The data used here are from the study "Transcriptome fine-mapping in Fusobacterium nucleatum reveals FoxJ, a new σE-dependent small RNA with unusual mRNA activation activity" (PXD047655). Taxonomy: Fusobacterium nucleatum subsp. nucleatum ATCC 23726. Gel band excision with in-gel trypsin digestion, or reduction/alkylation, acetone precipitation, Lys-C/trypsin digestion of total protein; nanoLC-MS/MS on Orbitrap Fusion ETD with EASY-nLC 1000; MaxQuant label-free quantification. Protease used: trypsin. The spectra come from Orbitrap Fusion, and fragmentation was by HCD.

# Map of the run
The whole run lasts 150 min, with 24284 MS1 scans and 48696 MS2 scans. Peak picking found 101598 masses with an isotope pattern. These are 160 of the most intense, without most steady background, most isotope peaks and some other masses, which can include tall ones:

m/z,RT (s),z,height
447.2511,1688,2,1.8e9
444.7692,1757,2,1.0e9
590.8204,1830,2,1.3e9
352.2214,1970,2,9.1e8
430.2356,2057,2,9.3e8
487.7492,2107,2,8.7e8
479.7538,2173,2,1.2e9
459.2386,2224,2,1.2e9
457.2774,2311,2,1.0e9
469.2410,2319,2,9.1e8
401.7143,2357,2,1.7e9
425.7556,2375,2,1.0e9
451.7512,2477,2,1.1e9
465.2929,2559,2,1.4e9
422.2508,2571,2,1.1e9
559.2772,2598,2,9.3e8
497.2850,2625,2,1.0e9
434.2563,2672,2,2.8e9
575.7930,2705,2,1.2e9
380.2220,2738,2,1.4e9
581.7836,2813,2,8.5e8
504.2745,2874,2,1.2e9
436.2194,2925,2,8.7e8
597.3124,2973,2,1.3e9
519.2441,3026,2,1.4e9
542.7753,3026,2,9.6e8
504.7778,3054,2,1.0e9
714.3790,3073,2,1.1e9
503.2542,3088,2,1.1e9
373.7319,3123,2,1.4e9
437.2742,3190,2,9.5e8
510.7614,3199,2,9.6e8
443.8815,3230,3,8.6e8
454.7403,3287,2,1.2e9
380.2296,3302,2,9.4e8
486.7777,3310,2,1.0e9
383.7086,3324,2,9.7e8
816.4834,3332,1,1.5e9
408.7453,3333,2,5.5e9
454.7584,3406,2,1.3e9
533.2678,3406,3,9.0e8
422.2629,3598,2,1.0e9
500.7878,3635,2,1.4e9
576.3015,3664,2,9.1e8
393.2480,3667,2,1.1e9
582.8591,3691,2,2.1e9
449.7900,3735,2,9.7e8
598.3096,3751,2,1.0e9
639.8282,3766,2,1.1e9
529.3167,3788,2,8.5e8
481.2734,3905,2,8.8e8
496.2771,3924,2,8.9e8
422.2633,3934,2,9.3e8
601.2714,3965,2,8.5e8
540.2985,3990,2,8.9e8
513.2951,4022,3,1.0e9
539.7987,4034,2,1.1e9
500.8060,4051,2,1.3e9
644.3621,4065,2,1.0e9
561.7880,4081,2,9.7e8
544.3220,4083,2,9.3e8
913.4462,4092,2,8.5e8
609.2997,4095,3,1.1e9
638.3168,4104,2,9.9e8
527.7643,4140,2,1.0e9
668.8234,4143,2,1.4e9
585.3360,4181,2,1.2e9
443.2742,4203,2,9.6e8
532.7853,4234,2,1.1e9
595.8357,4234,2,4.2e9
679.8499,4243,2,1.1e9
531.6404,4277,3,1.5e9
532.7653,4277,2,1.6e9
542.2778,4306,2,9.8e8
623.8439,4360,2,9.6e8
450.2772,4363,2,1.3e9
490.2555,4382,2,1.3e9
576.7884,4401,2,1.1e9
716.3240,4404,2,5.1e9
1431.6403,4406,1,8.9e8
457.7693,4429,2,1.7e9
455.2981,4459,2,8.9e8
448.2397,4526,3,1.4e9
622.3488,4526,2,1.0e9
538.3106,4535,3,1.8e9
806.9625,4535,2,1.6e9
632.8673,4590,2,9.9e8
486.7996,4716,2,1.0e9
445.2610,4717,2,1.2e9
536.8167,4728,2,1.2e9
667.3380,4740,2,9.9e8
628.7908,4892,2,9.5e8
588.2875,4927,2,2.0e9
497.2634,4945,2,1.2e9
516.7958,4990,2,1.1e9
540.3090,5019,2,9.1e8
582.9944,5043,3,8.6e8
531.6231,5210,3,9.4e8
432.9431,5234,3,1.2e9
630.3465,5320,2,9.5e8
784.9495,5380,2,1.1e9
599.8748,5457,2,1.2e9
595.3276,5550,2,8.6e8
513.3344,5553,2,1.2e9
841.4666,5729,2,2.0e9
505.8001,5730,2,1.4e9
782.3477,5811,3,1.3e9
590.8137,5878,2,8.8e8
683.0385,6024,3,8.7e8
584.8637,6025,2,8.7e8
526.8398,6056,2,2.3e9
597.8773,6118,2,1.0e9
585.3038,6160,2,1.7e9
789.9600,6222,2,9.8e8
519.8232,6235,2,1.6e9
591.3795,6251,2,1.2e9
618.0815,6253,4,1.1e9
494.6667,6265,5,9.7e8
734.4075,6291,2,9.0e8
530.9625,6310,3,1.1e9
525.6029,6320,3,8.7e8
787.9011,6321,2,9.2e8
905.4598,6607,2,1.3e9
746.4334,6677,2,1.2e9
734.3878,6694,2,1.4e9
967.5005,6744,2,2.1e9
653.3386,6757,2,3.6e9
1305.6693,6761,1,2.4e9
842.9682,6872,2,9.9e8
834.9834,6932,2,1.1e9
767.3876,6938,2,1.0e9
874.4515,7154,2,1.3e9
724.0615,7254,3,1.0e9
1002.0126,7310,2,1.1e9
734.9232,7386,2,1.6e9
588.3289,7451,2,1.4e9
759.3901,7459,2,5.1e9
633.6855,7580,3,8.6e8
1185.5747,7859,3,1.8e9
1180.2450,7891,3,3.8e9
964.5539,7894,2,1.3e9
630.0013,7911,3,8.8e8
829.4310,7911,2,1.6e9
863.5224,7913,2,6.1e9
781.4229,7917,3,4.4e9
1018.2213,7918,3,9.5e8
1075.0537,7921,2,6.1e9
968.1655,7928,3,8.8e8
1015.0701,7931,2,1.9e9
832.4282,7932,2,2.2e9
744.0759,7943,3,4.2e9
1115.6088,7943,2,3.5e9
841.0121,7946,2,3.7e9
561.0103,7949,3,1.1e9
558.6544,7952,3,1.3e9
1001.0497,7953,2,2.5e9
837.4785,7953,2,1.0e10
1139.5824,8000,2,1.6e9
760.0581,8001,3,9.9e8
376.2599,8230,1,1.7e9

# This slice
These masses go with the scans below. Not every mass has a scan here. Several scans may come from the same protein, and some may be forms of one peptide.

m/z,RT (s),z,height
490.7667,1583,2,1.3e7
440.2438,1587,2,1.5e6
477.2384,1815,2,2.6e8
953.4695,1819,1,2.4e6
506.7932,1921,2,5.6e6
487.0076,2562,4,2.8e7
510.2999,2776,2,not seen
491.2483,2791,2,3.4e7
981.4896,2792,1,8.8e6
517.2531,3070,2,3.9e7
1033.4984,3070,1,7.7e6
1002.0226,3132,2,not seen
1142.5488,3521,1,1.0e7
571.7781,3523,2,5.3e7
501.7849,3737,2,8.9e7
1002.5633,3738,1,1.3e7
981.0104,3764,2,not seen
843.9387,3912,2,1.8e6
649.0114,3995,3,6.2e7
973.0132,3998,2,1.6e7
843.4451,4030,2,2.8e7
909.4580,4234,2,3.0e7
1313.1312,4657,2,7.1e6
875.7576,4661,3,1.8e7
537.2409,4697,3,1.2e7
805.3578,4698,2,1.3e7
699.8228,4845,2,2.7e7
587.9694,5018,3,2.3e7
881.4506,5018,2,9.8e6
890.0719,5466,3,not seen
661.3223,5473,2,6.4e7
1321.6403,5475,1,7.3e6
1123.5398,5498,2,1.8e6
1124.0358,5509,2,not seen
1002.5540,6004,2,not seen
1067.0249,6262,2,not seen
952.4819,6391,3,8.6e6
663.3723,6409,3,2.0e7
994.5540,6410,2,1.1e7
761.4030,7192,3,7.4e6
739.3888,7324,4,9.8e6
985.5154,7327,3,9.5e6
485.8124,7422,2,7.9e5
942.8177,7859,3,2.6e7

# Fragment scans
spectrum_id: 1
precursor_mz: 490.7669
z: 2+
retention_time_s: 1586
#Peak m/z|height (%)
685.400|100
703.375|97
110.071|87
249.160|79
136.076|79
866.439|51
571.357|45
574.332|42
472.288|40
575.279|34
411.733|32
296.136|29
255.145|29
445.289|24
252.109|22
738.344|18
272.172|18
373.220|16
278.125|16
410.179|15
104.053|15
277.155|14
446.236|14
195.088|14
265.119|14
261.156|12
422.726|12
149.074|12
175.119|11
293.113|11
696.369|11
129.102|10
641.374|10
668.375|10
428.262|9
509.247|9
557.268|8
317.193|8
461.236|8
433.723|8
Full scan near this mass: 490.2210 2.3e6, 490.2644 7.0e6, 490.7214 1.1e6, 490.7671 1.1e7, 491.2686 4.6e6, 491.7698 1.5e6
Proposed peptide: TGHNVVTPR (confident, 99%)
From: Peptidase S8/S53 domain-containing protein (HMPREF0397_0469, D5RB84)
Assignments:
110.071	Imm-H
175.119	y1+
195.088	internal-GH
252.109	internal-HN
255.145	y2-NH3+
272.172	y2+
278.125	b3-H2O+
296.136	b3+
373.220	y3+
410.179	b4+
411.733	y7++
472.288	y4+
509.247	b5+
571.357	y5+
668.375	y6-NH3+
685.400	y6+
Likely co-fragmented peptide: IYEEAARK/2 at m/z 490.26, with b2+ 277.155, y4+ 445.289, y5+ 574.332, y6+ 703.375, y7+ 866.439

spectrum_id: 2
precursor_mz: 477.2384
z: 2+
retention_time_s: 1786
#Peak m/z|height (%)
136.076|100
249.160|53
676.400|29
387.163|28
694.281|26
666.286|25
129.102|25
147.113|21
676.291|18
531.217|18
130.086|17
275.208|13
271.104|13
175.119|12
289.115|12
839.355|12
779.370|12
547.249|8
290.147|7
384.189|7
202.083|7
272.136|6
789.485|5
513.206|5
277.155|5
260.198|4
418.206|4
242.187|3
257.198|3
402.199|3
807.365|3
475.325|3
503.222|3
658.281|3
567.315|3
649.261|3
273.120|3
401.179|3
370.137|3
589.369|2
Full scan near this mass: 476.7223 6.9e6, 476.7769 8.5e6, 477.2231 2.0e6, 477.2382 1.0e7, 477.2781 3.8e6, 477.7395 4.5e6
Proposed peptide: RDDGSYIK (confident, 99%)
From: Large ribosomal subunit protein uL14 (rplN, Q8RIG5)
Assignments:
129.102	y1-H2O+
130.086	y1-NH3+
136.076	Imm-Y
147.113	y1+
242.187	y2-H2O+
249.160	internal-YI-CO
260.198	y2+
272.136	b2+
277.155	internal-YI
370.137	b3-NH3+
387.163	b3+
503.222	a5+
513.206	b5-H2O+
531.217	b5+
567.315	y5+
666.286	a6+
694.281	b6+
779.370	a7+
807.365	b7+

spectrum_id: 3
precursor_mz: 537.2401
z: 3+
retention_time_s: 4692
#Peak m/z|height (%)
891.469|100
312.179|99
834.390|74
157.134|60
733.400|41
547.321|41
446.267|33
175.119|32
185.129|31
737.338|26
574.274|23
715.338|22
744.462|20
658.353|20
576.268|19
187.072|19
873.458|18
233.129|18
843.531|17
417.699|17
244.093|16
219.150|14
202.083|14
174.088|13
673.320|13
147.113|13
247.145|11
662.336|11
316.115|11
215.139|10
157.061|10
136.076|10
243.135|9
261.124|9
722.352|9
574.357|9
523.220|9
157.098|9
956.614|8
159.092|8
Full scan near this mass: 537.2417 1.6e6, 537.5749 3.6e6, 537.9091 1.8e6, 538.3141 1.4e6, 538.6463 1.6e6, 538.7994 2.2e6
Proposed peptide: NSSMDAGLPYFDHR (fairly confident, 90%)
From: Peptidase S8/S53 domain-containing protein (HMPREF0397_0469, D5RB84)
Assignments:
136.076	Imm-Y
174.088	a2+
175.119	y1+
202.083	b2+
244.093	internal-DAG
312.179	y2+
417.699	y6++
523.220	internal-PYFD
574.274	y4+
737.338	y5+
834.390	y6+

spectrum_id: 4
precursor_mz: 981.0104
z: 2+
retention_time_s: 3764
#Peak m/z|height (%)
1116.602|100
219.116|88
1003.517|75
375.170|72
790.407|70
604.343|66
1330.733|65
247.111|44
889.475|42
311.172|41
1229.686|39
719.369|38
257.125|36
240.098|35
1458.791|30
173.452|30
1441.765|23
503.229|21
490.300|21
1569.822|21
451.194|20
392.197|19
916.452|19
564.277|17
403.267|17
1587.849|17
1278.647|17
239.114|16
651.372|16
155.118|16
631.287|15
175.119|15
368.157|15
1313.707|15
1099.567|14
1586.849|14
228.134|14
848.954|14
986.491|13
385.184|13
Proposed peptide: M[Oxidation]VQQQTILNVADNSGAKK (confident, 99%)
From: Large ribosomal subunit protein uL14 (rplN, Q8RIG5)
Assignments:
219.116	a2+
228.134	internal-VQ
247.111	b2+
257.125	internal-QQ
311.172	b3-CH4SO+
375.170	b3+
385.184	internal-QQQ
403.267	y4+
490.300	y5+
503.229	b4+
604.343	y6+
631.287	b5+
719.369	y7+
790.407	y8+
848.954	y16-H2O++
889.475	y9+
986.491	y10-NH3+
1003.517	y10+
1099.567	y11-NH3+
1116.602	y11+
1229.686	y12+
1313.707	y13-NH3+
1330.733	y13+
1441.765	y14-NH3+
1458.791	y14+
1569.822	y15-NH3+
1586.849	y15+
1587.849	y15+ M+1

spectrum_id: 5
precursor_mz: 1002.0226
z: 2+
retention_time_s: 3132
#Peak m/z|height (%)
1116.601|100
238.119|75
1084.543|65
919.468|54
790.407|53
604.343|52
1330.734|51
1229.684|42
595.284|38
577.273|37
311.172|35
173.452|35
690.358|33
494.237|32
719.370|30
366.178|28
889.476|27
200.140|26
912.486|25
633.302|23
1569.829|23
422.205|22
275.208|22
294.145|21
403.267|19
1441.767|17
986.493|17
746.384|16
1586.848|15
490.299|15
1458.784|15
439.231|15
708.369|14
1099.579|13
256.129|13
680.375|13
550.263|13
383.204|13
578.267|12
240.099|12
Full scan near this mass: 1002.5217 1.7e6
Compared with scan 4, this peptide measures about 42.02 Da heavier. The peaks in common include that scan's y7+, y8+, y9+, y11+, y12+, y13+, y14+ and y15+.
Proposed peptide: [Acetyl]-M[Oxidation]VQQQTILNVADNSGAKK (fairly confident, 90%)
From: Large ribosomal subunit protein uL14 (rplN, Q8RIG5)
Assignments:
200.140	internal-AK
275.208	y2+
403.267	y4+
490.299	y5+
604.343	y6+
719.370	y7+
790.407	y8+
889.476	y9+
986.493	y10-NH3+
1099.579	y11-NH3+
1116.601	y11+
1229.684	y12+
1330.734	y13+
1441.767	y14-NH3+
1458.784	y14+
1569.829	y15-NH3+
1586.848	y15+

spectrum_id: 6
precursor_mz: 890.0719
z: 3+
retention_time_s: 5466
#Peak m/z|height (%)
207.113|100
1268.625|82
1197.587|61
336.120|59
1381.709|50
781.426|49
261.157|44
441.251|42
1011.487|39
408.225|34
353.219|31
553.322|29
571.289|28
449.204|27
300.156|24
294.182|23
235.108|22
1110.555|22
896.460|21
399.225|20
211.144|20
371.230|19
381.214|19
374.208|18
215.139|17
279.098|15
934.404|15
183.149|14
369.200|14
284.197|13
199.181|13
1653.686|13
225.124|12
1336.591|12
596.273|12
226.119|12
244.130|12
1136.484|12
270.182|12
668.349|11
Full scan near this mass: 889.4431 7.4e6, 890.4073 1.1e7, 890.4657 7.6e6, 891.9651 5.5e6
Proposed peptide: AYDDSSLAQYRNEGDAMPLYFNK (tentative, 60%)
From: Peptidase S8/S53 domain-containing protein (HMPREF0397_0469, D5RB84), if the peptide is right
Assignments:
207.113	a2+
235.108	b2+
244.130	y2-NH3+
261.157	y2+
374.208	internal-PLY
408.225	y3+
571.289	y4+
781.426	y6+

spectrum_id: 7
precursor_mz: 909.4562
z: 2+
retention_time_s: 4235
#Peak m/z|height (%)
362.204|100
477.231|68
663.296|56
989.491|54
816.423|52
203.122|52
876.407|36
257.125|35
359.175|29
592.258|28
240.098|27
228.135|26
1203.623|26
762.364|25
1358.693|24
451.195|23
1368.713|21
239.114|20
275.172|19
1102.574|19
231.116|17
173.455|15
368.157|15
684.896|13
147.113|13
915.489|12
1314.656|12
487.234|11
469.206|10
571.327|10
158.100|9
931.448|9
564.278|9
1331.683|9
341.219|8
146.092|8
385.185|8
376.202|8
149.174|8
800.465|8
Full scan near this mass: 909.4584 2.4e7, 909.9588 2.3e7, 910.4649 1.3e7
Proposed peptide: MVQQQTILNVADN[Deamidated]SGAK (confident, 99%)
From: Large ribosomal subunit protein uL14 (rplN, Q8RIG5)
Assignments:
147.113	y1+
203.122	a2+
228.135	internal-VQ
231.116	b2+
257.125	internal-QQ
275.172	y3+
341.219	internal-ILN
359.175	b3+
362.204	y4+
385.185	internal-QQQ
477.231	y5+
487.234	b4+
592.258	y6+
663.296	y7+
762.364	y8+
876.407	y9+
989.491	y10+
1102.574	y11+
1203.623	y12+
1314.656	y13-NH3+
1331.683	y13+

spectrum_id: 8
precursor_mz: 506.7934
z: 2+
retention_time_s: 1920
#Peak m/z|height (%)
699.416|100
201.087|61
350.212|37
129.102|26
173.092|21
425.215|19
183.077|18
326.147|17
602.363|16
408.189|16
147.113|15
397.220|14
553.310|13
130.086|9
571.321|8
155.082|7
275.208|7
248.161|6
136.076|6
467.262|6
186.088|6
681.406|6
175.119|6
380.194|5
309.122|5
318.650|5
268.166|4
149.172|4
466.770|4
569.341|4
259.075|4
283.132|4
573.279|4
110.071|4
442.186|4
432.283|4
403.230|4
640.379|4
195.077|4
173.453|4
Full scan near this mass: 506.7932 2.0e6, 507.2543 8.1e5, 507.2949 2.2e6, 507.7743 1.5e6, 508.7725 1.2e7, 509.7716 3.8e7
Proposed peptide: EAIPGGNVKK (confident, 99%)
From: Large ribosomal subunit protein uL14 (rplN, Q8RIG5)
Assignments:
129.102	y1-H2O+
130.086	y1-NH3+
147.113	y1+
155.082	internal-PG
173.092	a2+
183.077	b2-H2O+
201.087	b2+
268.166	internal-IPG
275.208	y2+
326.147	internal-PGGN
350.212	y7++
425.215	internal-PGGNV
553.310	internal-PGGNVK
602.363	y6+
699.416	y7+

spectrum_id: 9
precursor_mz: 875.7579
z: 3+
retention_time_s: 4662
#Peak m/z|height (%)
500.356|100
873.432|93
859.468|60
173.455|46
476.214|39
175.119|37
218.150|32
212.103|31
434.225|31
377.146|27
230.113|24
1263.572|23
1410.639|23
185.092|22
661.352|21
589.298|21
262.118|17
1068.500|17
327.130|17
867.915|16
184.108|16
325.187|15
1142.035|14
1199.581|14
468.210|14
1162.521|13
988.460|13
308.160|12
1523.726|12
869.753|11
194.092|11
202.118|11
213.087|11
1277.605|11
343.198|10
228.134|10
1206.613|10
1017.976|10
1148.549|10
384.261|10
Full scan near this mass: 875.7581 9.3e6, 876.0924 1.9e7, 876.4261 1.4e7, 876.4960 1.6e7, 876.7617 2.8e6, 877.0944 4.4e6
Proposed peptide: QTLFTTTDRTELTEDPDNLSEAK (fairly confident, 90%)
From: Peptidase S8/S53 domain-containing protein (HMPREF0397_0469, D5RB84)
Assignments:
202.118	a2+
212.103	b2-H2O+
213.087	b2-NH3+
218.150	y2+
228.134	internal-NL
230.113	b2+
325.187	b3-H2O+
327.130	internal-PDN
343.198	b3+
434.225	y4+
661.352	y6+
867.915	b15-H2O++
869.753	p-H2O+++
873.432	y8+
988.460	y9+
1017.976	y18++
1068.500	y19++
1142.035	y20++
1148.549	b10-NH3+
1277.605	b11-NH3+

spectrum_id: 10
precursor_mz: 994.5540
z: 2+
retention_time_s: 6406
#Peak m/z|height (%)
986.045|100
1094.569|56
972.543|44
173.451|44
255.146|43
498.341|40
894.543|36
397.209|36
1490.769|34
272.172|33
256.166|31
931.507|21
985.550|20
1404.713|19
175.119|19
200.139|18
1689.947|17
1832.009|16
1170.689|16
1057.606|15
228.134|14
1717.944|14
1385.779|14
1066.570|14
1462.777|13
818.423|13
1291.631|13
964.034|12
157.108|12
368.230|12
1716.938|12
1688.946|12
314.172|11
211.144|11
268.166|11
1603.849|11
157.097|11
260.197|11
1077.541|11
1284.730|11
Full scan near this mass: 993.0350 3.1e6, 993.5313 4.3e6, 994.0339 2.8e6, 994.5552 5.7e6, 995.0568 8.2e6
Proposed peptide: RTMTLTNLYPGIEILPR (confident, 99%)
From: Peptidase S8/S53 domain-containing protein (HMPREF0397_0469, D5RB84)
Assignments:
157.108	y1-H2O+
175.119	y1+
200.139	internal-NL-CO
211.144	internal-LP
228.134	internal-NL
255.146	y2-NH3+
268.166	internal-PGI
272.172	y2+
368.230	y3-NH3+
397.209	internal-PGIE
498.341	y4+
818.423	b7+
894.543	y8+
931.507	b8+
985.550	p-H2O++
986.045	p-NH3++
1057.606	y9+
1066.570	a9+
1077.541	b9-NH3+
1094.569	b9+
1170.689	y10+
1284.730	y11+
1385.779	y12+
1462.777	a13+
1490.769	b13+
1603.849	b14+
1688.946	a15+
1689.947	a15+ M+1
1716.938	b15+
1717.944	b15+ M+1
1832.009	y16+

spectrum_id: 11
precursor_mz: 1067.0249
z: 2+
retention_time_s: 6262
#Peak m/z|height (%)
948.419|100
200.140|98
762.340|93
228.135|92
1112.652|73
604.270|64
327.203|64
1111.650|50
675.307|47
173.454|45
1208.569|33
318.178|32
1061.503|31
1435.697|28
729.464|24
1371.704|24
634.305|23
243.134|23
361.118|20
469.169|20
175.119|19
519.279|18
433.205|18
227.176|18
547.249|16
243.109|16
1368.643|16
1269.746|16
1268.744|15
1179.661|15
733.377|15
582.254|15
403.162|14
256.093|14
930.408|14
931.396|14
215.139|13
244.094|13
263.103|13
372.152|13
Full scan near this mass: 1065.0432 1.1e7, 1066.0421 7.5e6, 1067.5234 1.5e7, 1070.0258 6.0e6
Proposed peptide: NLVQNEGGLFIWSAGNDGNK (confident, 99%)
From: Peptidase S8/S53 domain-containing protein (HMPREF0397_0469, D5RB84)
Assignments:
200.140	a2+
228.135	b2+
243.109	internal-QN
244.094	internal-NE
318.178	y3+
327.203	b3+
372.152	internal-QNE
433.205	y4+
547.249	y5+
604.270	y6+
675.307	y7+
762.340	y8+
930.408	y9-H2O+
931.396	y9-NH3+
948.419	y9+
1061.503	y10+
1208.569	y11+
1371.704	b12+
1435.697	y14+

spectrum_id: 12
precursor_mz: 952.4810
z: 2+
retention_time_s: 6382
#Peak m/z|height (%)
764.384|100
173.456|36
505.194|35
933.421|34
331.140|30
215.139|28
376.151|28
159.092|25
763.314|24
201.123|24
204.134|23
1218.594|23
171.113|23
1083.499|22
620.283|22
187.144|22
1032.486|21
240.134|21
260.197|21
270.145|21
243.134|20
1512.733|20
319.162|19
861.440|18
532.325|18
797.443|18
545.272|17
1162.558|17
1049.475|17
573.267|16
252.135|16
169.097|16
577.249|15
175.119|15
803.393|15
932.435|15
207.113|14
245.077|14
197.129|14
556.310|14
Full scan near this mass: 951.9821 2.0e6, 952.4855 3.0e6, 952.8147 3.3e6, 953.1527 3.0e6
Proposed peptide: LESGWISVVGIADEEN[Deamidated]GK (tentative, 60%)
From: Peptidase S8/S53 domain-containing protein (HMPREF0397_0469, D5RB84), if the peptide is right
Assignments:
159.092	Imm-W
204.134	y2+
215.139	a2+
243.134	b2+
319.162	y3+
331.140	internal-SGW
545.272	a5+
573.267	b5+
577.249	y5+
763.314	y7+
933.421	y9+
1032.486	y10+
1218.594	y12+

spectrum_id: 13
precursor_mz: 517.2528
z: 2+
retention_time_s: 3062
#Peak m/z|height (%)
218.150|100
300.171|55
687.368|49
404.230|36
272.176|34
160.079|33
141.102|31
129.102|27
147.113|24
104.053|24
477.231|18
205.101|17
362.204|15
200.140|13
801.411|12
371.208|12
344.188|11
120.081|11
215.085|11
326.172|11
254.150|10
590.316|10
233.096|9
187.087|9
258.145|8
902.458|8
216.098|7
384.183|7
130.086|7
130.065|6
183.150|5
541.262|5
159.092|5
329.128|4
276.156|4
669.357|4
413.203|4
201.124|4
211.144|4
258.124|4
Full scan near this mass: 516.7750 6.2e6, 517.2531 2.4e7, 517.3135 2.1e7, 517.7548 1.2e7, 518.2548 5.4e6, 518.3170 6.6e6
Proposed peptide: MTNPLDSQK (confident, 99%)
From: Peptidase S8/S53 domain-containing protein (HMPREF0397_0469, D5RB84)
Assignments:
104.053	Imm-M
129.102	y1-H2O+
130.086	y1-NH3+
147.113	y1+
205.101	a2+
215.085	b2-H2O+
233.096	b2+
258.145	y2-NH3+
326.172	internal-PLD
329.128	b3-H2O+
344.188	y6++
362.204	y3+
413.203	internal-PLDS
477.231	y4+
541.262	internal-PLDSQ
590.316	y5+
669.357	y6-H2O+
687.368	y6+
801.411	y7+
902.458	y8+

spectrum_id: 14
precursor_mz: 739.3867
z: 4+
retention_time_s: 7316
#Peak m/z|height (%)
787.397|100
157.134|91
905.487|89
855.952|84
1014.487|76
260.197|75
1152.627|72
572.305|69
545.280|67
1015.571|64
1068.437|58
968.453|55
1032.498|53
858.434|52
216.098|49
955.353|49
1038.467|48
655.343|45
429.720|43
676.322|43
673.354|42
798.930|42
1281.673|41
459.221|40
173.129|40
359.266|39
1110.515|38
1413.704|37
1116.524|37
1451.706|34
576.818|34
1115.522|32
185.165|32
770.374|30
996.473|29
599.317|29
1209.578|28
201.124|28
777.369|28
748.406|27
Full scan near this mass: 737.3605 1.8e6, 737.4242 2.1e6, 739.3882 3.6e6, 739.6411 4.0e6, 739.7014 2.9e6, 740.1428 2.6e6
Proposed peptide: KNSEITNASSIVNTTLEHGEEVLEVIK (confident, 99%)
From: Peptidase S8/S53 domain-containing protein (HMPREF0397_0469, D5RB84)
Assignments:
173.129	internal-SI-CO
201.124	internal-SI
216.098	internal-TN
260.197	y2+
359.266	y3+
429.720	b8++
459.221	b4+
572.305	b5+
576.818	y10++
655.343	b6-H2O+
673.354	b6+
748.406	y13++
770.374	b7-NH3+
787.397	b7+
798.930	y14++
855.952	y15++
858.434	b8+
905.487	y16++
1014.487	b10-H2O+
1015.571	y9+
1032.498	b10+
1152.627	y10+
1281.673	y11+

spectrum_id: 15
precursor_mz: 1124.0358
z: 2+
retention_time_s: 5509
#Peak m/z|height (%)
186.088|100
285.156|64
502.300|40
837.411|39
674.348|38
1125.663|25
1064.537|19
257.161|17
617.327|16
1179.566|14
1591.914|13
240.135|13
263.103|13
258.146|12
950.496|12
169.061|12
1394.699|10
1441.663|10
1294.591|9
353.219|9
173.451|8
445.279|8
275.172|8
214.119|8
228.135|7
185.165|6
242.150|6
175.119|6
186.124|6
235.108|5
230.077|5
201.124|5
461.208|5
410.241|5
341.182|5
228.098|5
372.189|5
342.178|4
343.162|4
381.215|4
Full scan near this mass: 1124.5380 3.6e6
Proposed peptide: ANVIGTSYFDN[Deamidated]NIYGDGGLQK (fairly confident, 95%)
From: Peptidase S8/S53 domain-containing protein (HMPREF0397_0469, D5RB84)
Assignments:
169.061	b2-NH3+
186.088	b2+
186.124	internal-NV-CO
214.119	internal-NV
228.135	internal-NI
230.077	internal-N[Deamidated]N
235.108	internal-FD-CO
242.150	internal-LQ
257.161	a3+
258.146	y2-NH3+
263.103	internal-FD
275.172	y2+
285.156	b3+
343.162	internal-N[Deamidated]NI
381.215	b4-NH3+
445.279	y4+
502.300	y5+
617.327	y6+
674.348	y7+
837.411	y8+
950.496	y9+
1064.537	y10+
1179.566	y11+
1294.591	y12+
1441.663	y13+

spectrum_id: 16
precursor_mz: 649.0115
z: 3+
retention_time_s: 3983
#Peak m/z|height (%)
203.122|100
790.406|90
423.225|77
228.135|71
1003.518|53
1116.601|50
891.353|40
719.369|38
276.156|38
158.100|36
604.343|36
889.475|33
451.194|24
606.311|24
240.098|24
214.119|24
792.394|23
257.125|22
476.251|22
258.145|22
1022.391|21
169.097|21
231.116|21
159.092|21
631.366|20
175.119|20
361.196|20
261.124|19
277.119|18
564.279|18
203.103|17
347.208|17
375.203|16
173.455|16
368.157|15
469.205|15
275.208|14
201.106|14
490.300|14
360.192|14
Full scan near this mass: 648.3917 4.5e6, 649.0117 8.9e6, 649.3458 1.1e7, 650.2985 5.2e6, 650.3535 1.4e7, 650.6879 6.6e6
Relative to scan 4, the neutral mass is about 15.99 Da lighter. Recurring here: that scan's y5+, y6+, y7+, y8+, y9+, y10+ and y11+. Moved by the same mass: scan 4's b2+ to 231.116.
Proposed peptide: MVQQQTILNVADNSGAKK (confident, 99%)
From: Large ribosomal subunit protein uL14 (rplN, Q8RIG5)
Assignments:
203.122	a2+
231.116	b2+
275.208	y2+
360.192	y7++
490.300	y5+
604.343	y6+
719.369	y7+
790.406	y8+
889.475	y9+
1003.518	y10+
1116.601	y11+

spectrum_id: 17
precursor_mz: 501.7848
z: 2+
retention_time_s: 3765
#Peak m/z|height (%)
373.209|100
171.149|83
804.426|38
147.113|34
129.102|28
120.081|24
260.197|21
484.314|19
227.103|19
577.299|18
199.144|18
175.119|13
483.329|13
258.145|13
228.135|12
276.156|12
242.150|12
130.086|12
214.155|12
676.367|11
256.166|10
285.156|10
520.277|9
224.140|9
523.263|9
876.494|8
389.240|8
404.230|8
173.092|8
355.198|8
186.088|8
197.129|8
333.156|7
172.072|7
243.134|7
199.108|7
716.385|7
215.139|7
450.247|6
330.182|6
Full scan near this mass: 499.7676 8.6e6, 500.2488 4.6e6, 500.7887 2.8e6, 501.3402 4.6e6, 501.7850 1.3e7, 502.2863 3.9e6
Proposed peptide: VVGAVGFPEK (confident, 99%)
From: Peptidase S8/S53 domain-containing protein (HMPREF0397_0469, D5RB84)
Assignments:
120.081	Imm-F
129.102	y1-H2O+
130.086	y1-NH3+
147.113	y1+
171.149	a2+
199.108	internal-PE-CO
199.144	b2+
227.103	internal-PE
228.135	internal-VGA
256.166	b3+
258.145	y2-H2O+
276.156	y2+
285.156	internal-GAVG
355.198	y3-H2O+
373.209	y3+
520.277	y4+
577.299	y5+
676.367	y6+
804.426	y8+

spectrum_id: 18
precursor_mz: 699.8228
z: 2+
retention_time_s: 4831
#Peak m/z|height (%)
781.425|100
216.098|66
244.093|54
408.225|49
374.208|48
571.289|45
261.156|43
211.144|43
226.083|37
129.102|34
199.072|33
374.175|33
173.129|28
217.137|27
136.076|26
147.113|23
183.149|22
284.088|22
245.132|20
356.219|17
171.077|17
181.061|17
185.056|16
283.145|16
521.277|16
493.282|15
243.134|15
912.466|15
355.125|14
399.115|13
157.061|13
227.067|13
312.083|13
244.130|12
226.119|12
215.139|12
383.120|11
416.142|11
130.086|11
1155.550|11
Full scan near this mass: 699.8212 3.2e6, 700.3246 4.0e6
Proposed peptide: NEGDAMPLYFNK (confident, 99%)
From: Peptidase S8/S53 domain-containing protein (HMPREF0397_0469, D5RB84)
Assignments:
129.102	y1-H2O+
130.086	y1-NH3+
136.076	Imm-Y
147.113	y1+
183.149	internal-PL-CO
211.144	internal-PL
216.098	a2+
226.083	b2-H2O+
227.067	b2-NH3+
244.093	b2+
244.130	y2-NH3+
261.156	y2+
284.088	b3-NH3+
374.208	internal-PLY
399.115	b4-NH3+
408.225	y3+
416.142	b4+
521.277	internal-PLYF
571.289	y4+
781.425	y6+
912.466	y7+
1155.550	y10+

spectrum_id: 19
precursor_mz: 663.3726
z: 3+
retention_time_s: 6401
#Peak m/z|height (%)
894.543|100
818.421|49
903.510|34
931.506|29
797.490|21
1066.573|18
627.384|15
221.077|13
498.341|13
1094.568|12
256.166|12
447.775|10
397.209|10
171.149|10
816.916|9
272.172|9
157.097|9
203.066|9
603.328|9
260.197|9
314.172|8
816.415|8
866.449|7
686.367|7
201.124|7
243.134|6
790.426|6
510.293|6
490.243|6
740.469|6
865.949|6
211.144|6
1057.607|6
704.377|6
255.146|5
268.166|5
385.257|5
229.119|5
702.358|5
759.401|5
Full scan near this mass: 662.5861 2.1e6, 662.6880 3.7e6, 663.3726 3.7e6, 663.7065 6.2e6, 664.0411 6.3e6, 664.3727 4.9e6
The same neutral mass as scan 10, at another charge and at about the same time. Recurring here: scan 10's b7+, b8+, b9+, y2+, y4+, y8+ and y9+.
Proposed peptide: RTMTLTNLYPGIEILPR (confident, 99%)
From: Peptidase S8/S53 domain-containing protein (HMPREF0397_0469, D5RB84)
Assignments:
211.144	internal-LP
243.134	internal-IE
255.146	y2-NH3+
268.166	internal-PGI
272.172	y2+
385.257	y3+
397.209	internal-PGIE
447.775	y8++
490.243	b4+
498.341	y4+
510.293	internal-PGIEI
603.328	b5+
627.384	y5+
686.367	b6-H2O+
704.377	b6+
740.469	y6+
790.426	a7+
797.490	y7+
818.421	b7+
894.543	y8+
903.510	a8+
931.506	b8+
1057.607	y9+
1066.573	a9+
1094.568	b9+

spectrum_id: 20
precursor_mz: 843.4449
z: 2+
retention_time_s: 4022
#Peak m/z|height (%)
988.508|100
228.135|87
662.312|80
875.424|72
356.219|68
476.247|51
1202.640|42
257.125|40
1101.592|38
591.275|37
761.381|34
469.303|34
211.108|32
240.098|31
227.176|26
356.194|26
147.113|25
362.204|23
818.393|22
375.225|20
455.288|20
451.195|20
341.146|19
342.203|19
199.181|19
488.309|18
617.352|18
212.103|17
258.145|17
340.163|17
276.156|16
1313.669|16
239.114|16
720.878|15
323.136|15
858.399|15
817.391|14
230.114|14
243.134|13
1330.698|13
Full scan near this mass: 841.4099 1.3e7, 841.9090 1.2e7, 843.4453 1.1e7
Proposed peptide: VQQQTILNVADNSGAK (confident, 99%)
From: Large ribosomal subunit protein uL14 (rplN, Q8RIG5)
Assignments:
147.113	y1+
199.181	internal-IL-CO
211.108	b2-NH3+
212.103	internal-QT-H2O
227.176	internal-IL
228.135	b2+
230.114	internal-QT
257.125	internal-QQ
258.145	y3-NH3+
356.194	b3+
362.204	y4+
476.247	y5+
591.275	y6+
662.312	y7+
720.878	y14-H2O++
761.381	y8+
858.399	y9-NH3+
875.424	y9+
988.508	y10+
1101.592	y11+
1202.640	y12+
1313.669	y13-NH3+
1330.698	y13+

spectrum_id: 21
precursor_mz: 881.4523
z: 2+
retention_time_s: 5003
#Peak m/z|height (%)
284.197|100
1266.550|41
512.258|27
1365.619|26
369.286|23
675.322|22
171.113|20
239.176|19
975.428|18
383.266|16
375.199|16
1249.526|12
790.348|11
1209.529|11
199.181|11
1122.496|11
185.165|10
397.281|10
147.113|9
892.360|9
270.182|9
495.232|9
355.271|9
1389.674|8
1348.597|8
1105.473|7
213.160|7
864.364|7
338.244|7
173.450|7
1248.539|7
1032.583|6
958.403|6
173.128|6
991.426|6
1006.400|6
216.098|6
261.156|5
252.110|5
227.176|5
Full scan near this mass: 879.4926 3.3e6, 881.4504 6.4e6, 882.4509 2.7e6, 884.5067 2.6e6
Proposed peptide: IGLIVGSFGQDYHNNK (confident, 99%)
From: Peptidase S8/S53 domain-containing protein (HMPREF0397_0469, D5RB84)
Assignments:
147.113	y1+
171.113	b2+
185.165	internal-IV-CO
199.181	internal-LI-CO
213.160	internal-IV
227.176	internal-LI
252.110	internal-HN
261.156	y2+
270.182	internal-IVG
284.197	b3+
369.286	a4+
375.199	y3+
383.266	internal-GLIV
397.281	b4+
495.232	y4-NH3+
512.258	y4+
675.322	y5+
790.348	y6+
958.403	y8-NH3+
975.428	y8+
1105.473	y9-NH3+
1122.496	y9+
1209.529	y10+
1248.539	y11-H2O+
1249.526	y11-NH3+
1266.550	y11+
1348.597	y12-NH3+
1365.619	y12+

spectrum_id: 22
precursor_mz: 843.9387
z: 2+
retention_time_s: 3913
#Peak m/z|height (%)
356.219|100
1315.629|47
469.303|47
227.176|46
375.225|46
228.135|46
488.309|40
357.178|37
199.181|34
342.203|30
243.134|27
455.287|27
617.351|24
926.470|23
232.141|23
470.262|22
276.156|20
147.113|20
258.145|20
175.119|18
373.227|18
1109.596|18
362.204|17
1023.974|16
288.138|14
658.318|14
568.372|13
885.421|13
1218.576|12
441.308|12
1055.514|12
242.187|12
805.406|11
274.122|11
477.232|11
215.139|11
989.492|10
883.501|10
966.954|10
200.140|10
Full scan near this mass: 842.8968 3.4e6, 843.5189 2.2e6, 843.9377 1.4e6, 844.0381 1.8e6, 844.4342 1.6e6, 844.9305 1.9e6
Proposed peptide: no reliable match

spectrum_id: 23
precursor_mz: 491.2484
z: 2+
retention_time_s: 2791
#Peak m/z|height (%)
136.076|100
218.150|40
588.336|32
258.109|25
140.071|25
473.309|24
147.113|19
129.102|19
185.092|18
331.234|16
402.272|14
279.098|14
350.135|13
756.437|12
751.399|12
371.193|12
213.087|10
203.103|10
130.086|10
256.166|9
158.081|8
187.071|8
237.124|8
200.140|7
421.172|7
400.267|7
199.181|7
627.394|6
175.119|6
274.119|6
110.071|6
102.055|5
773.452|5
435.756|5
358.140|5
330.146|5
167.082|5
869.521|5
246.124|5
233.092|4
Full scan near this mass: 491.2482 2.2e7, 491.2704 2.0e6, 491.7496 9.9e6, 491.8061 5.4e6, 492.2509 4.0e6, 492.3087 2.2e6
Proposed peptide: ETYDAALAK (confident, 99%)
From: Peptidase S8/S53 domain-containing protein (HMPREF0397_0469, D5RB84)
Assignments:
102.055	a1+
129.102	y1-H2O+
130.086	y1-NH3+
136.076	Imm-Y
147.113	y1+
187.071	internal-DA
200.140	y2-H2O+
203.103	a2+
213.087	b2-H2O+
218.150	y2+
256.166	internal-AAL
258.109	internal-DAA
279.098	internal-YD
331.234	y3+
350.135	internal-YDA
371.193	internal-DAAL
402.272	y4+
421.172	internal-YDAA
473.309	y5+
588.336	y6+
751.399	y7+

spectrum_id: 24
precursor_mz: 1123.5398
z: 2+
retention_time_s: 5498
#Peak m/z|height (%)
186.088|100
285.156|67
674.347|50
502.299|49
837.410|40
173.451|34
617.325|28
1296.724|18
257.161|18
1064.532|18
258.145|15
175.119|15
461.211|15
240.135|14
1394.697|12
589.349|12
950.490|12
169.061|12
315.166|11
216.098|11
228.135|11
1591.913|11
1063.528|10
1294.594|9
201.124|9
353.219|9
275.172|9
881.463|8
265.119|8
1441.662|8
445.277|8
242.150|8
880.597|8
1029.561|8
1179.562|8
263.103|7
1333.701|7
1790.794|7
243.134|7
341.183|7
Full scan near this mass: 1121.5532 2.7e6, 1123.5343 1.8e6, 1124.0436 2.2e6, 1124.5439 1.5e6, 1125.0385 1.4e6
Relative to scan 15, this peptide measures about 0.99 Da lighter. Shared peaks include scan 15's y2+, y4+, y5+, y6+, y7+, y8+, y9+ and y10+.
Proposed peptide: ANVIGTSYFDNNIYGDGGLQK (confident, 98%)
From: Peptidase S8/S53 domain-containing protein (HMPREF0397_0469, D5RB84)
Assignments:
169.061	b2-NH3+
186.088	b2+
228.135	internal-NI
242.150	internal-LQ
257.161	a3+
258.145	y2-NH3+
263.103	internal-FD
275.172	y2+
285.156	b3+
445.277	y4+
502.299	y5+
617.325	y6+
674.347	y7+
837.410	y8+
950.490	y9+
1064.532	y10+

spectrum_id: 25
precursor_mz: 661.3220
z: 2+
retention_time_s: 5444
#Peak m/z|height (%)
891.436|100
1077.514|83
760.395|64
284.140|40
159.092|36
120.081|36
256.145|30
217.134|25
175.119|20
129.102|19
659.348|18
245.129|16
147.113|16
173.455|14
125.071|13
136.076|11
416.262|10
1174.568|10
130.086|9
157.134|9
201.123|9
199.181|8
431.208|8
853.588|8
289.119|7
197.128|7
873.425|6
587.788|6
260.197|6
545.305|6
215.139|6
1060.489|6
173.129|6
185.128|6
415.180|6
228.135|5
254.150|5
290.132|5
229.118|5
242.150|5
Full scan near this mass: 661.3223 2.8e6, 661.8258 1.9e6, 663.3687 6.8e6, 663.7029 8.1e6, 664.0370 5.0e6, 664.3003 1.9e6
Proposed peptide: FPWMTNEQIR (confident, 99%)
From: Peptidase S8/S53 domain-containing protein (HMPREF0397_0469, D5RB84)
Assignments:
120.081	Imm-F
159.092	Imm-W
175.119	y1+
217.134	a2+
242.150	internal-QI
245.129	b2+
256.145	internal-PW-CO
284.140	internal-PW
415.180	internal-PWM
416.262	y3+
431.208	b3+
545.305	y4+
587.788	y9++
659.348	y5+
760.395	y6+
873.425	y7-H2O+
891.436	y7+
1060.489	y8-NH3+
1077.514	y8+
1174.568	y9+

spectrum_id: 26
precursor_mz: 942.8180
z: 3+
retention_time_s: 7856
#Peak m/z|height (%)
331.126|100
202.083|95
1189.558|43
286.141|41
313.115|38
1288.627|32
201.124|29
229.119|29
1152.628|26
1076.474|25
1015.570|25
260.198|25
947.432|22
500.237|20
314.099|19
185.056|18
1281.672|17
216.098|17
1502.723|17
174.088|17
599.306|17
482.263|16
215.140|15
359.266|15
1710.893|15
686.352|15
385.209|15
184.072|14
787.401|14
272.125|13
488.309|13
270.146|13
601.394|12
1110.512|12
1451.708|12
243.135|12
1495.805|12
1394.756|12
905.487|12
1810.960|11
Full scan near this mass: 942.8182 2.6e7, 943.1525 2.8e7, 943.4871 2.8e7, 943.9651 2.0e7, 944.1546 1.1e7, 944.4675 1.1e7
Relative to scan 14, this peptide measures about 128.09 Da lighter. Shared peaks include that scan's y2+, y3+, y9+, y10+, y11+ and y16++. Moved by the same mass: scan 14's b4+ to 331.126 (b3+ here).
Proposed peptide: NSEITNASSIVNTTLEHGEEVLEVIK (confident, 99%)
From: Peptidase S8/S53 domain-containing protein (HMPREF0397_0469, D5RB84)
Assignments:
174.088	a2+
184.072	b2-H2O+
185.056	b2-NH3+
201.124	internal-SI
202.083	b2+
215.140	internal-IT
216.098	internal-TN
229.119	internal-EV
243.135	internal-EI
260.198	y2+
313.115	b3-H2O+
314.099	b3-NH3+
331.126	b3+
359.266	y3+
488.309	y4+
601.394	y5+
905.487	y16++
1015.570	y9+
1152.628	y10+
1281.672	y11+
1394.756	y12+
1495.805	y13+
1710.893	y15+

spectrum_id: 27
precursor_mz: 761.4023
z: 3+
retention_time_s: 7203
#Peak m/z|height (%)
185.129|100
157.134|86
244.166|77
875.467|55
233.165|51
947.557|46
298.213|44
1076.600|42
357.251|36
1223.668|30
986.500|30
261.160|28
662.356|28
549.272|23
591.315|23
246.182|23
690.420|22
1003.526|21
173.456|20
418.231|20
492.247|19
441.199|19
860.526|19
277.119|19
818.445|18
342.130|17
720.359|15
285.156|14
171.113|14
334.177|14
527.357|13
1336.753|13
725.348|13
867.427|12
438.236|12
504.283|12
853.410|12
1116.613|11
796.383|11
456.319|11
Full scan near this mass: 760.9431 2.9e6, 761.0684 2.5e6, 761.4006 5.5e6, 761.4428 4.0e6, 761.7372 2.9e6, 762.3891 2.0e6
Proposed peptide: unknown

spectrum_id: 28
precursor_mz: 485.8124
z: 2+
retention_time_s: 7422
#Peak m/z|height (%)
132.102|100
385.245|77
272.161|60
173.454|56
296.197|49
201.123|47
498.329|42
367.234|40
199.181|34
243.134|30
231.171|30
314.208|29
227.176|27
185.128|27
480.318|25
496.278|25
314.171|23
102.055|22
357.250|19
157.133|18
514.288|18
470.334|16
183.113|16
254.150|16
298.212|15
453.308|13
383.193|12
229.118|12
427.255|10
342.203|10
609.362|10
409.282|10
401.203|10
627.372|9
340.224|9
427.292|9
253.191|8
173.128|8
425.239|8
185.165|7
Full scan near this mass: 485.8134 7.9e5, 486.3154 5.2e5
Proposed peptide: ILSLAIEVI (fairly confident, 95%)
From: Large ribosomal subunit protein uL14 (rplN, Q8RIG5)
Assignments:
102.055	Imm-E
132.102	y1+
199.181	a2+
227.176	b2+
231.171	y2+
254.150	internal-SLA-H2O
272.161	internal-SLA
296.197	b3-H2O+
298.212	internal-LAI
314.171	internal-AIE
314.208	b3+
342.203	y3-H2O+
385.245	internal-LSLA
409.282	b4-H2O+
427.255	internal-LAIE
427.292	b4+
470.334	a5+
480.318	b5-H2O+
498.329	b5+

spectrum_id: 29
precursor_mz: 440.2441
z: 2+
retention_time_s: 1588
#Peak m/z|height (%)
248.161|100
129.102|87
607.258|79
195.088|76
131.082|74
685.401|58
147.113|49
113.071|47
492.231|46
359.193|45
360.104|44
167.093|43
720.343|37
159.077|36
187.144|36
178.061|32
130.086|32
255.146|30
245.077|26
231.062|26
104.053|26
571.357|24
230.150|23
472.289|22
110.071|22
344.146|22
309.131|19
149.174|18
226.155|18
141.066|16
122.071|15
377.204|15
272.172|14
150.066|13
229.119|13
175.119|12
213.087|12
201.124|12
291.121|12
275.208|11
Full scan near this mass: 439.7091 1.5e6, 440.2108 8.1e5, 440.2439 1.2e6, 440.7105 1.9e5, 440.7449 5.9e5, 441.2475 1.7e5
Against scan 1, the neutral mass is about 101.05 Da lighter. Recurring here: scan 1's y1+, y2+, y4+, y5+ and y6+. Moved by the same mass: scan 1's b3+ to 195.088 (b2+ here), b4+ to 309.131 (b3+ here).
Proposed peptide: GHNVVTPR (confident, 99%)
From: Peptidase S8/S53 domain-containing protein (HMPREF0397_0469, D5RB84)
Assignments:
110.071	Imm-H
167.093	a2+
175.119	y1+
195.088	b2+
255.146	y2-NH3+
272.172	y2+
291.121	b3-H2O+
309.131	b3+
472.289	y4+
571.357	y5+
685.401	y6+

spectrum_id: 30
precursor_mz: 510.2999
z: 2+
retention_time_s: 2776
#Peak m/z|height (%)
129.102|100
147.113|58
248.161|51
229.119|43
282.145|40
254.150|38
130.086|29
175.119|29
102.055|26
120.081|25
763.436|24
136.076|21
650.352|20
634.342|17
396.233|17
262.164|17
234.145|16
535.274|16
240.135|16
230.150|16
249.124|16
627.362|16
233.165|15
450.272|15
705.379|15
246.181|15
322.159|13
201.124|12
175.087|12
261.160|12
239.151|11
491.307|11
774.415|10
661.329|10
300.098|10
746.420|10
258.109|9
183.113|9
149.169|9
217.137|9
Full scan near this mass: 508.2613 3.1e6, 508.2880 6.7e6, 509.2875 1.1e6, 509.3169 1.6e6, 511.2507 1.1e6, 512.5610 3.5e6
Proposed peptide: KQIAEGFVK (confident, 99%)
From: Orotate phosphoribosyltransferase (pyrE, P58856)
Assignments:
102.055	Imm-E
120.081	Imm-F
129.102	y1-H2O+
130.086	y1-NH3+
147.113	y1+
239.151	b2-H2O+
240.135	b2-NH3+
246.181	y2+
258.109	internal-AEG
450.272	y4+
650.352	y6+
746.420	a7+
763.436	y7+
774.415	b7+

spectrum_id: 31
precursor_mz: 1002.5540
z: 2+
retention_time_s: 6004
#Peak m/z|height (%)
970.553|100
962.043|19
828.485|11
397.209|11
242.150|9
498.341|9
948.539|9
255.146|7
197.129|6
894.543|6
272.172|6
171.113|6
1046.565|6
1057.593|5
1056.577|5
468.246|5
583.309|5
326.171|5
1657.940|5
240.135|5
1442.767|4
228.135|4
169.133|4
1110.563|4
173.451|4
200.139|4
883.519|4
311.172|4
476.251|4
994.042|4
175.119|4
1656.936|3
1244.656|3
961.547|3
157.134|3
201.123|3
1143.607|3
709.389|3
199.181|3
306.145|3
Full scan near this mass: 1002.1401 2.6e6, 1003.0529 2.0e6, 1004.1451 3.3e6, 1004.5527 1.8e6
Against scan 19, this peptide measures about 16.00 Da heavier. Recurring here: that scan's y2+, y4+ and y8+. Shifted by that mass: that scan's b9+ to 1110.563.
Proposed peptide: RTM[Oxidation]TLTNLYPGIEILPR (fairly confident, 90%)
From: Peptidase S8/S53 domain-containing protein (HMPREF0397_0469, D5RB84)
Assignments:
175.119	y1+
255.146	y2-NH3+
272.172	y2+
498.341	y4+
894.543	y8+
970.553	p-CH4SO++
994.042	p-NH3++
1046.565	b9-CH4SO+
1110.563	b9+
1442.767	b13-CH4SO+

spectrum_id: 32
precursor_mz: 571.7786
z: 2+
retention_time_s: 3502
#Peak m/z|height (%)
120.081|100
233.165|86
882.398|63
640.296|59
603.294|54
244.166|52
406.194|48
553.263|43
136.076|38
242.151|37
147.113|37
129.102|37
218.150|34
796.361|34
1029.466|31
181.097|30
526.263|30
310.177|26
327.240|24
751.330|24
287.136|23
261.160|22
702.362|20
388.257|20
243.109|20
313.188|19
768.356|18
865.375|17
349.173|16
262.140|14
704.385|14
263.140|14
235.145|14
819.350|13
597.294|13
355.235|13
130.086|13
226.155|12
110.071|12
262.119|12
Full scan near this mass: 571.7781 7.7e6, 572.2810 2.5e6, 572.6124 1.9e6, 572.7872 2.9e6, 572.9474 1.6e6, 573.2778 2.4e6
Proposed peptide: IFNQSFGSDK (confident, 99%)
From: Peptidase S8/S53 domain-containing protein (HMPREF0397_0469, D5RB84)
Assignments:
120.081	Imm-F
129.102	y1-H2O+
130.086	y1-NH3+
147.113	y1+
233.165	a2+
243.109	internal-NQ
261.160	b2+
262.119	internal-FN
262.140	y2+
349.173	y3+
406.194	y4+
553.263	y5+
640.296	y6+
751.330	y7-NH3+
768.356	y7+
865.375	y8-NH3+
882.398	y8+
1029.466	y9+

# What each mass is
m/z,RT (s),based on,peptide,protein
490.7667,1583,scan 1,TGHNVVTPR,Peptidase S8/S53 domain-containing protein (D5RB84)
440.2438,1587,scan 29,GHNVVTPR,Peptidase S8/S53 domain-containing protein (D5RB84)
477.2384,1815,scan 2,RDDGSYIK,rplN
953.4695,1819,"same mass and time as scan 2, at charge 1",RDDGSYIK,rplN
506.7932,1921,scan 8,EAIPGGNVKK,rplN
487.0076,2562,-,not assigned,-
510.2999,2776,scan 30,KQIAEGFVK,pyrE
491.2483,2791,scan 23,ETYDAALAK,Peptidase S8/S53 domain-containing protein (D5RB84)
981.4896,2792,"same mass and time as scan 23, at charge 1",ETYDAALAK,Peptidase S8/S53 domain-containing protein (D5RB84)
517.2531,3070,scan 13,MTNPLDSQK,Peptidase S8/S53 domain-containing protein (D5RB84)
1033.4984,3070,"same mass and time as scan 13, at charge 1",MTNPLDSQK,Peptidase S8/S53 domain-containing protein (D5RB84)
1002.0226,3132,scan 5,[Acetyl]-M[Oxidation]VQQQTILNVADNSGAKK,rplN
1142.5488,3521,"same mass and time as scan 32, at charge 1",IFNQSFGSDK,Peptidase S8/S53 domain-containing protein (D5RB84)
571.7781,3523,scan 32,IFNQSFGSDK,Peptidase S8/S53 domain-containing protein (D5RB84)
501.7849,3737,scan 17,VVGAVGFPEK,Peptidase S8/S53 domain-containing protein (D5RB84)
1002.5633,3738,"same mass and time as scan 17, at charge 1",VVGAVGFPEK,Peptidase S8/S53 domain-containing protein (D5RB84)
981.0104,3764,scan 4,M[Oxidation]VQQQTILNVADNSGAKK,rplN
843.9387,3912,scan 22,not assigned,-
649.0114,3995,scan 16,MVQQQTILNVADNSGAKK,rplN
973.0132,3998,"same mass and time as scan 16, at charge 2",MVQQQTILNVADNSGAKK,rplN
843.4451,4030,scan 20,VQQQTILNVADNSGAK,rplN
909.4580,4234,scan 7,MVQQQTILNVADN[Deamidated]SGAK,rplN
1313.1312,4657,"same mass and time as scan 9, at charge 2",QTLFTTTDRTELTEDPDNLSEAK,Peptidase S8/S53 domain-containing protein (D5RB84)
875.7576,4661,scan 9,QTLFTTTDRTELTEDPDNLSEAK,Peptidase S8/S53 domain-containing protein (D5RB84)
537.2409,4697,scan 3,NSSMDAGLPYFDHR,Peptidase S8/S53 domain-containing protein (D5RB84)
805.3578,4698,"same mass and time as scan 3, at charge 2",NSSMDAGLPYFDHR,Peptidase S8/S53 domain-containing protein (D5RB84)
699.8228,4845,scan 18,NEGDAMPLYFNK,Peptidase S8/S53 domain-containing protein (D5RB84)
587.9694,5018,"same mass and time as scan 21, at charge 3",IGLIVGSFGQDYHNNK,Peptidase S8/S53 domain-containing protein (D5RB84)
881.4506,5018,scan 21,IGLIVGSFGQDYHNNK,Peptidase S8/S53 domain-containing protein (D5RB84)
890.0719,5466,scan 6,AYDDSSLAQYRNEGDAMPLYFNK (uncertain),"Peptidase S8/S53 domain-containing protein (D5RB84), if the peptide is right"
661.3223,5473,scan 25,FPWMTNEQIR,Peptidase S8/S53 domain-containing protein (D5RB84)
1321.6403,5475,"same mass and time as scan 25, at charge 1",FPWMTNEQIR,Peptidase S8/S53 domain-containing protein (D5RB84)
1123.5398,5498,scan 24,ANVIGTSYFDNNIYGDGGLQK,Peptidase S8/S53 domain-containing protein (D5RB84)
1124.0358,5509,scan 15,ANVIGTSYFDN[Deamidated]NIYGDGGLQK,Peptidase S8/S53 domain-containing protein (D5RB84)
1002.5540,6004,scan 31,RTM[Oxidation]TLTNLYPGIEILPR,Peptidase S8/S53 domain-containing protein (D5RB84)
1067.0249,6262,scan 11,NLVQNEGGLFIWSAGNDGNK,Peptidase S8/S53 domain-containing protein (D5RB84)
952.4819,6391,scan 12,LESGWISVVGIADEEN[Deamidated]GK (uncertain),"Peptidase S8/S53 domain-containing protein (D5RB84), if the peptide is right"
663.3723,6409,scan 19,RTMTLTNLYPGIEILPR,Peptidase S8/S53 domain-containing protein (D5RB84)
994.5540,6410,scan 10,RTMTLTNLYPGIEILPR,Peptidase S8/S53 domain-containing protein (D5RB84)
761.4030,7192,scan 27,not assigned,-
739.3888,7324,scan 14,KNSEITNASSIVNTTLEHGEEVLEVIK,Peptidase S8/S53 domain-containing protein (D5RB84)
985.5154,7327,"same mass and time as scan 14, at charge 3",KNSEITNASSIVNTTLEHGEEVLEVIK,Peptidase S8/S53 domain-containing protein (D5RB84)
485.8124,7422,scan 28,ILSLAIEVI,rplN
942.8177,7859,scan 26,NSEITNASSIVNTTLEHGEEVLEVIK,Peptidase S8/S53 domain-containing protein (D5RB84)

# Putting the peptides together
- Scans 1, 3, 9, 10, 11, 13, 14, 15, 17, 18, 19, 21, 23, 24, 25, 26, 29, 31 and 32: 16 peptides of Peptidase S8/S53 domain-containing protein (HMPREF0397_0469, D5RB84). These scans cover residues 94-102, 168-220, 233-248, 262-270, 278-287, 299-320, 327-360, 442-474 and 517-537 of its 700 residues. Scans 6 and 12 may belong here too.
- Scans 2, 4, 5, 7, 8, 16, 20 and 28: 6 peptides of Large ribosomal subunit protein uL14 (rplN, Q8RIG5). These scans cover residues 1-18, 45-54, 71-78 and 114-122 of its 122 residues.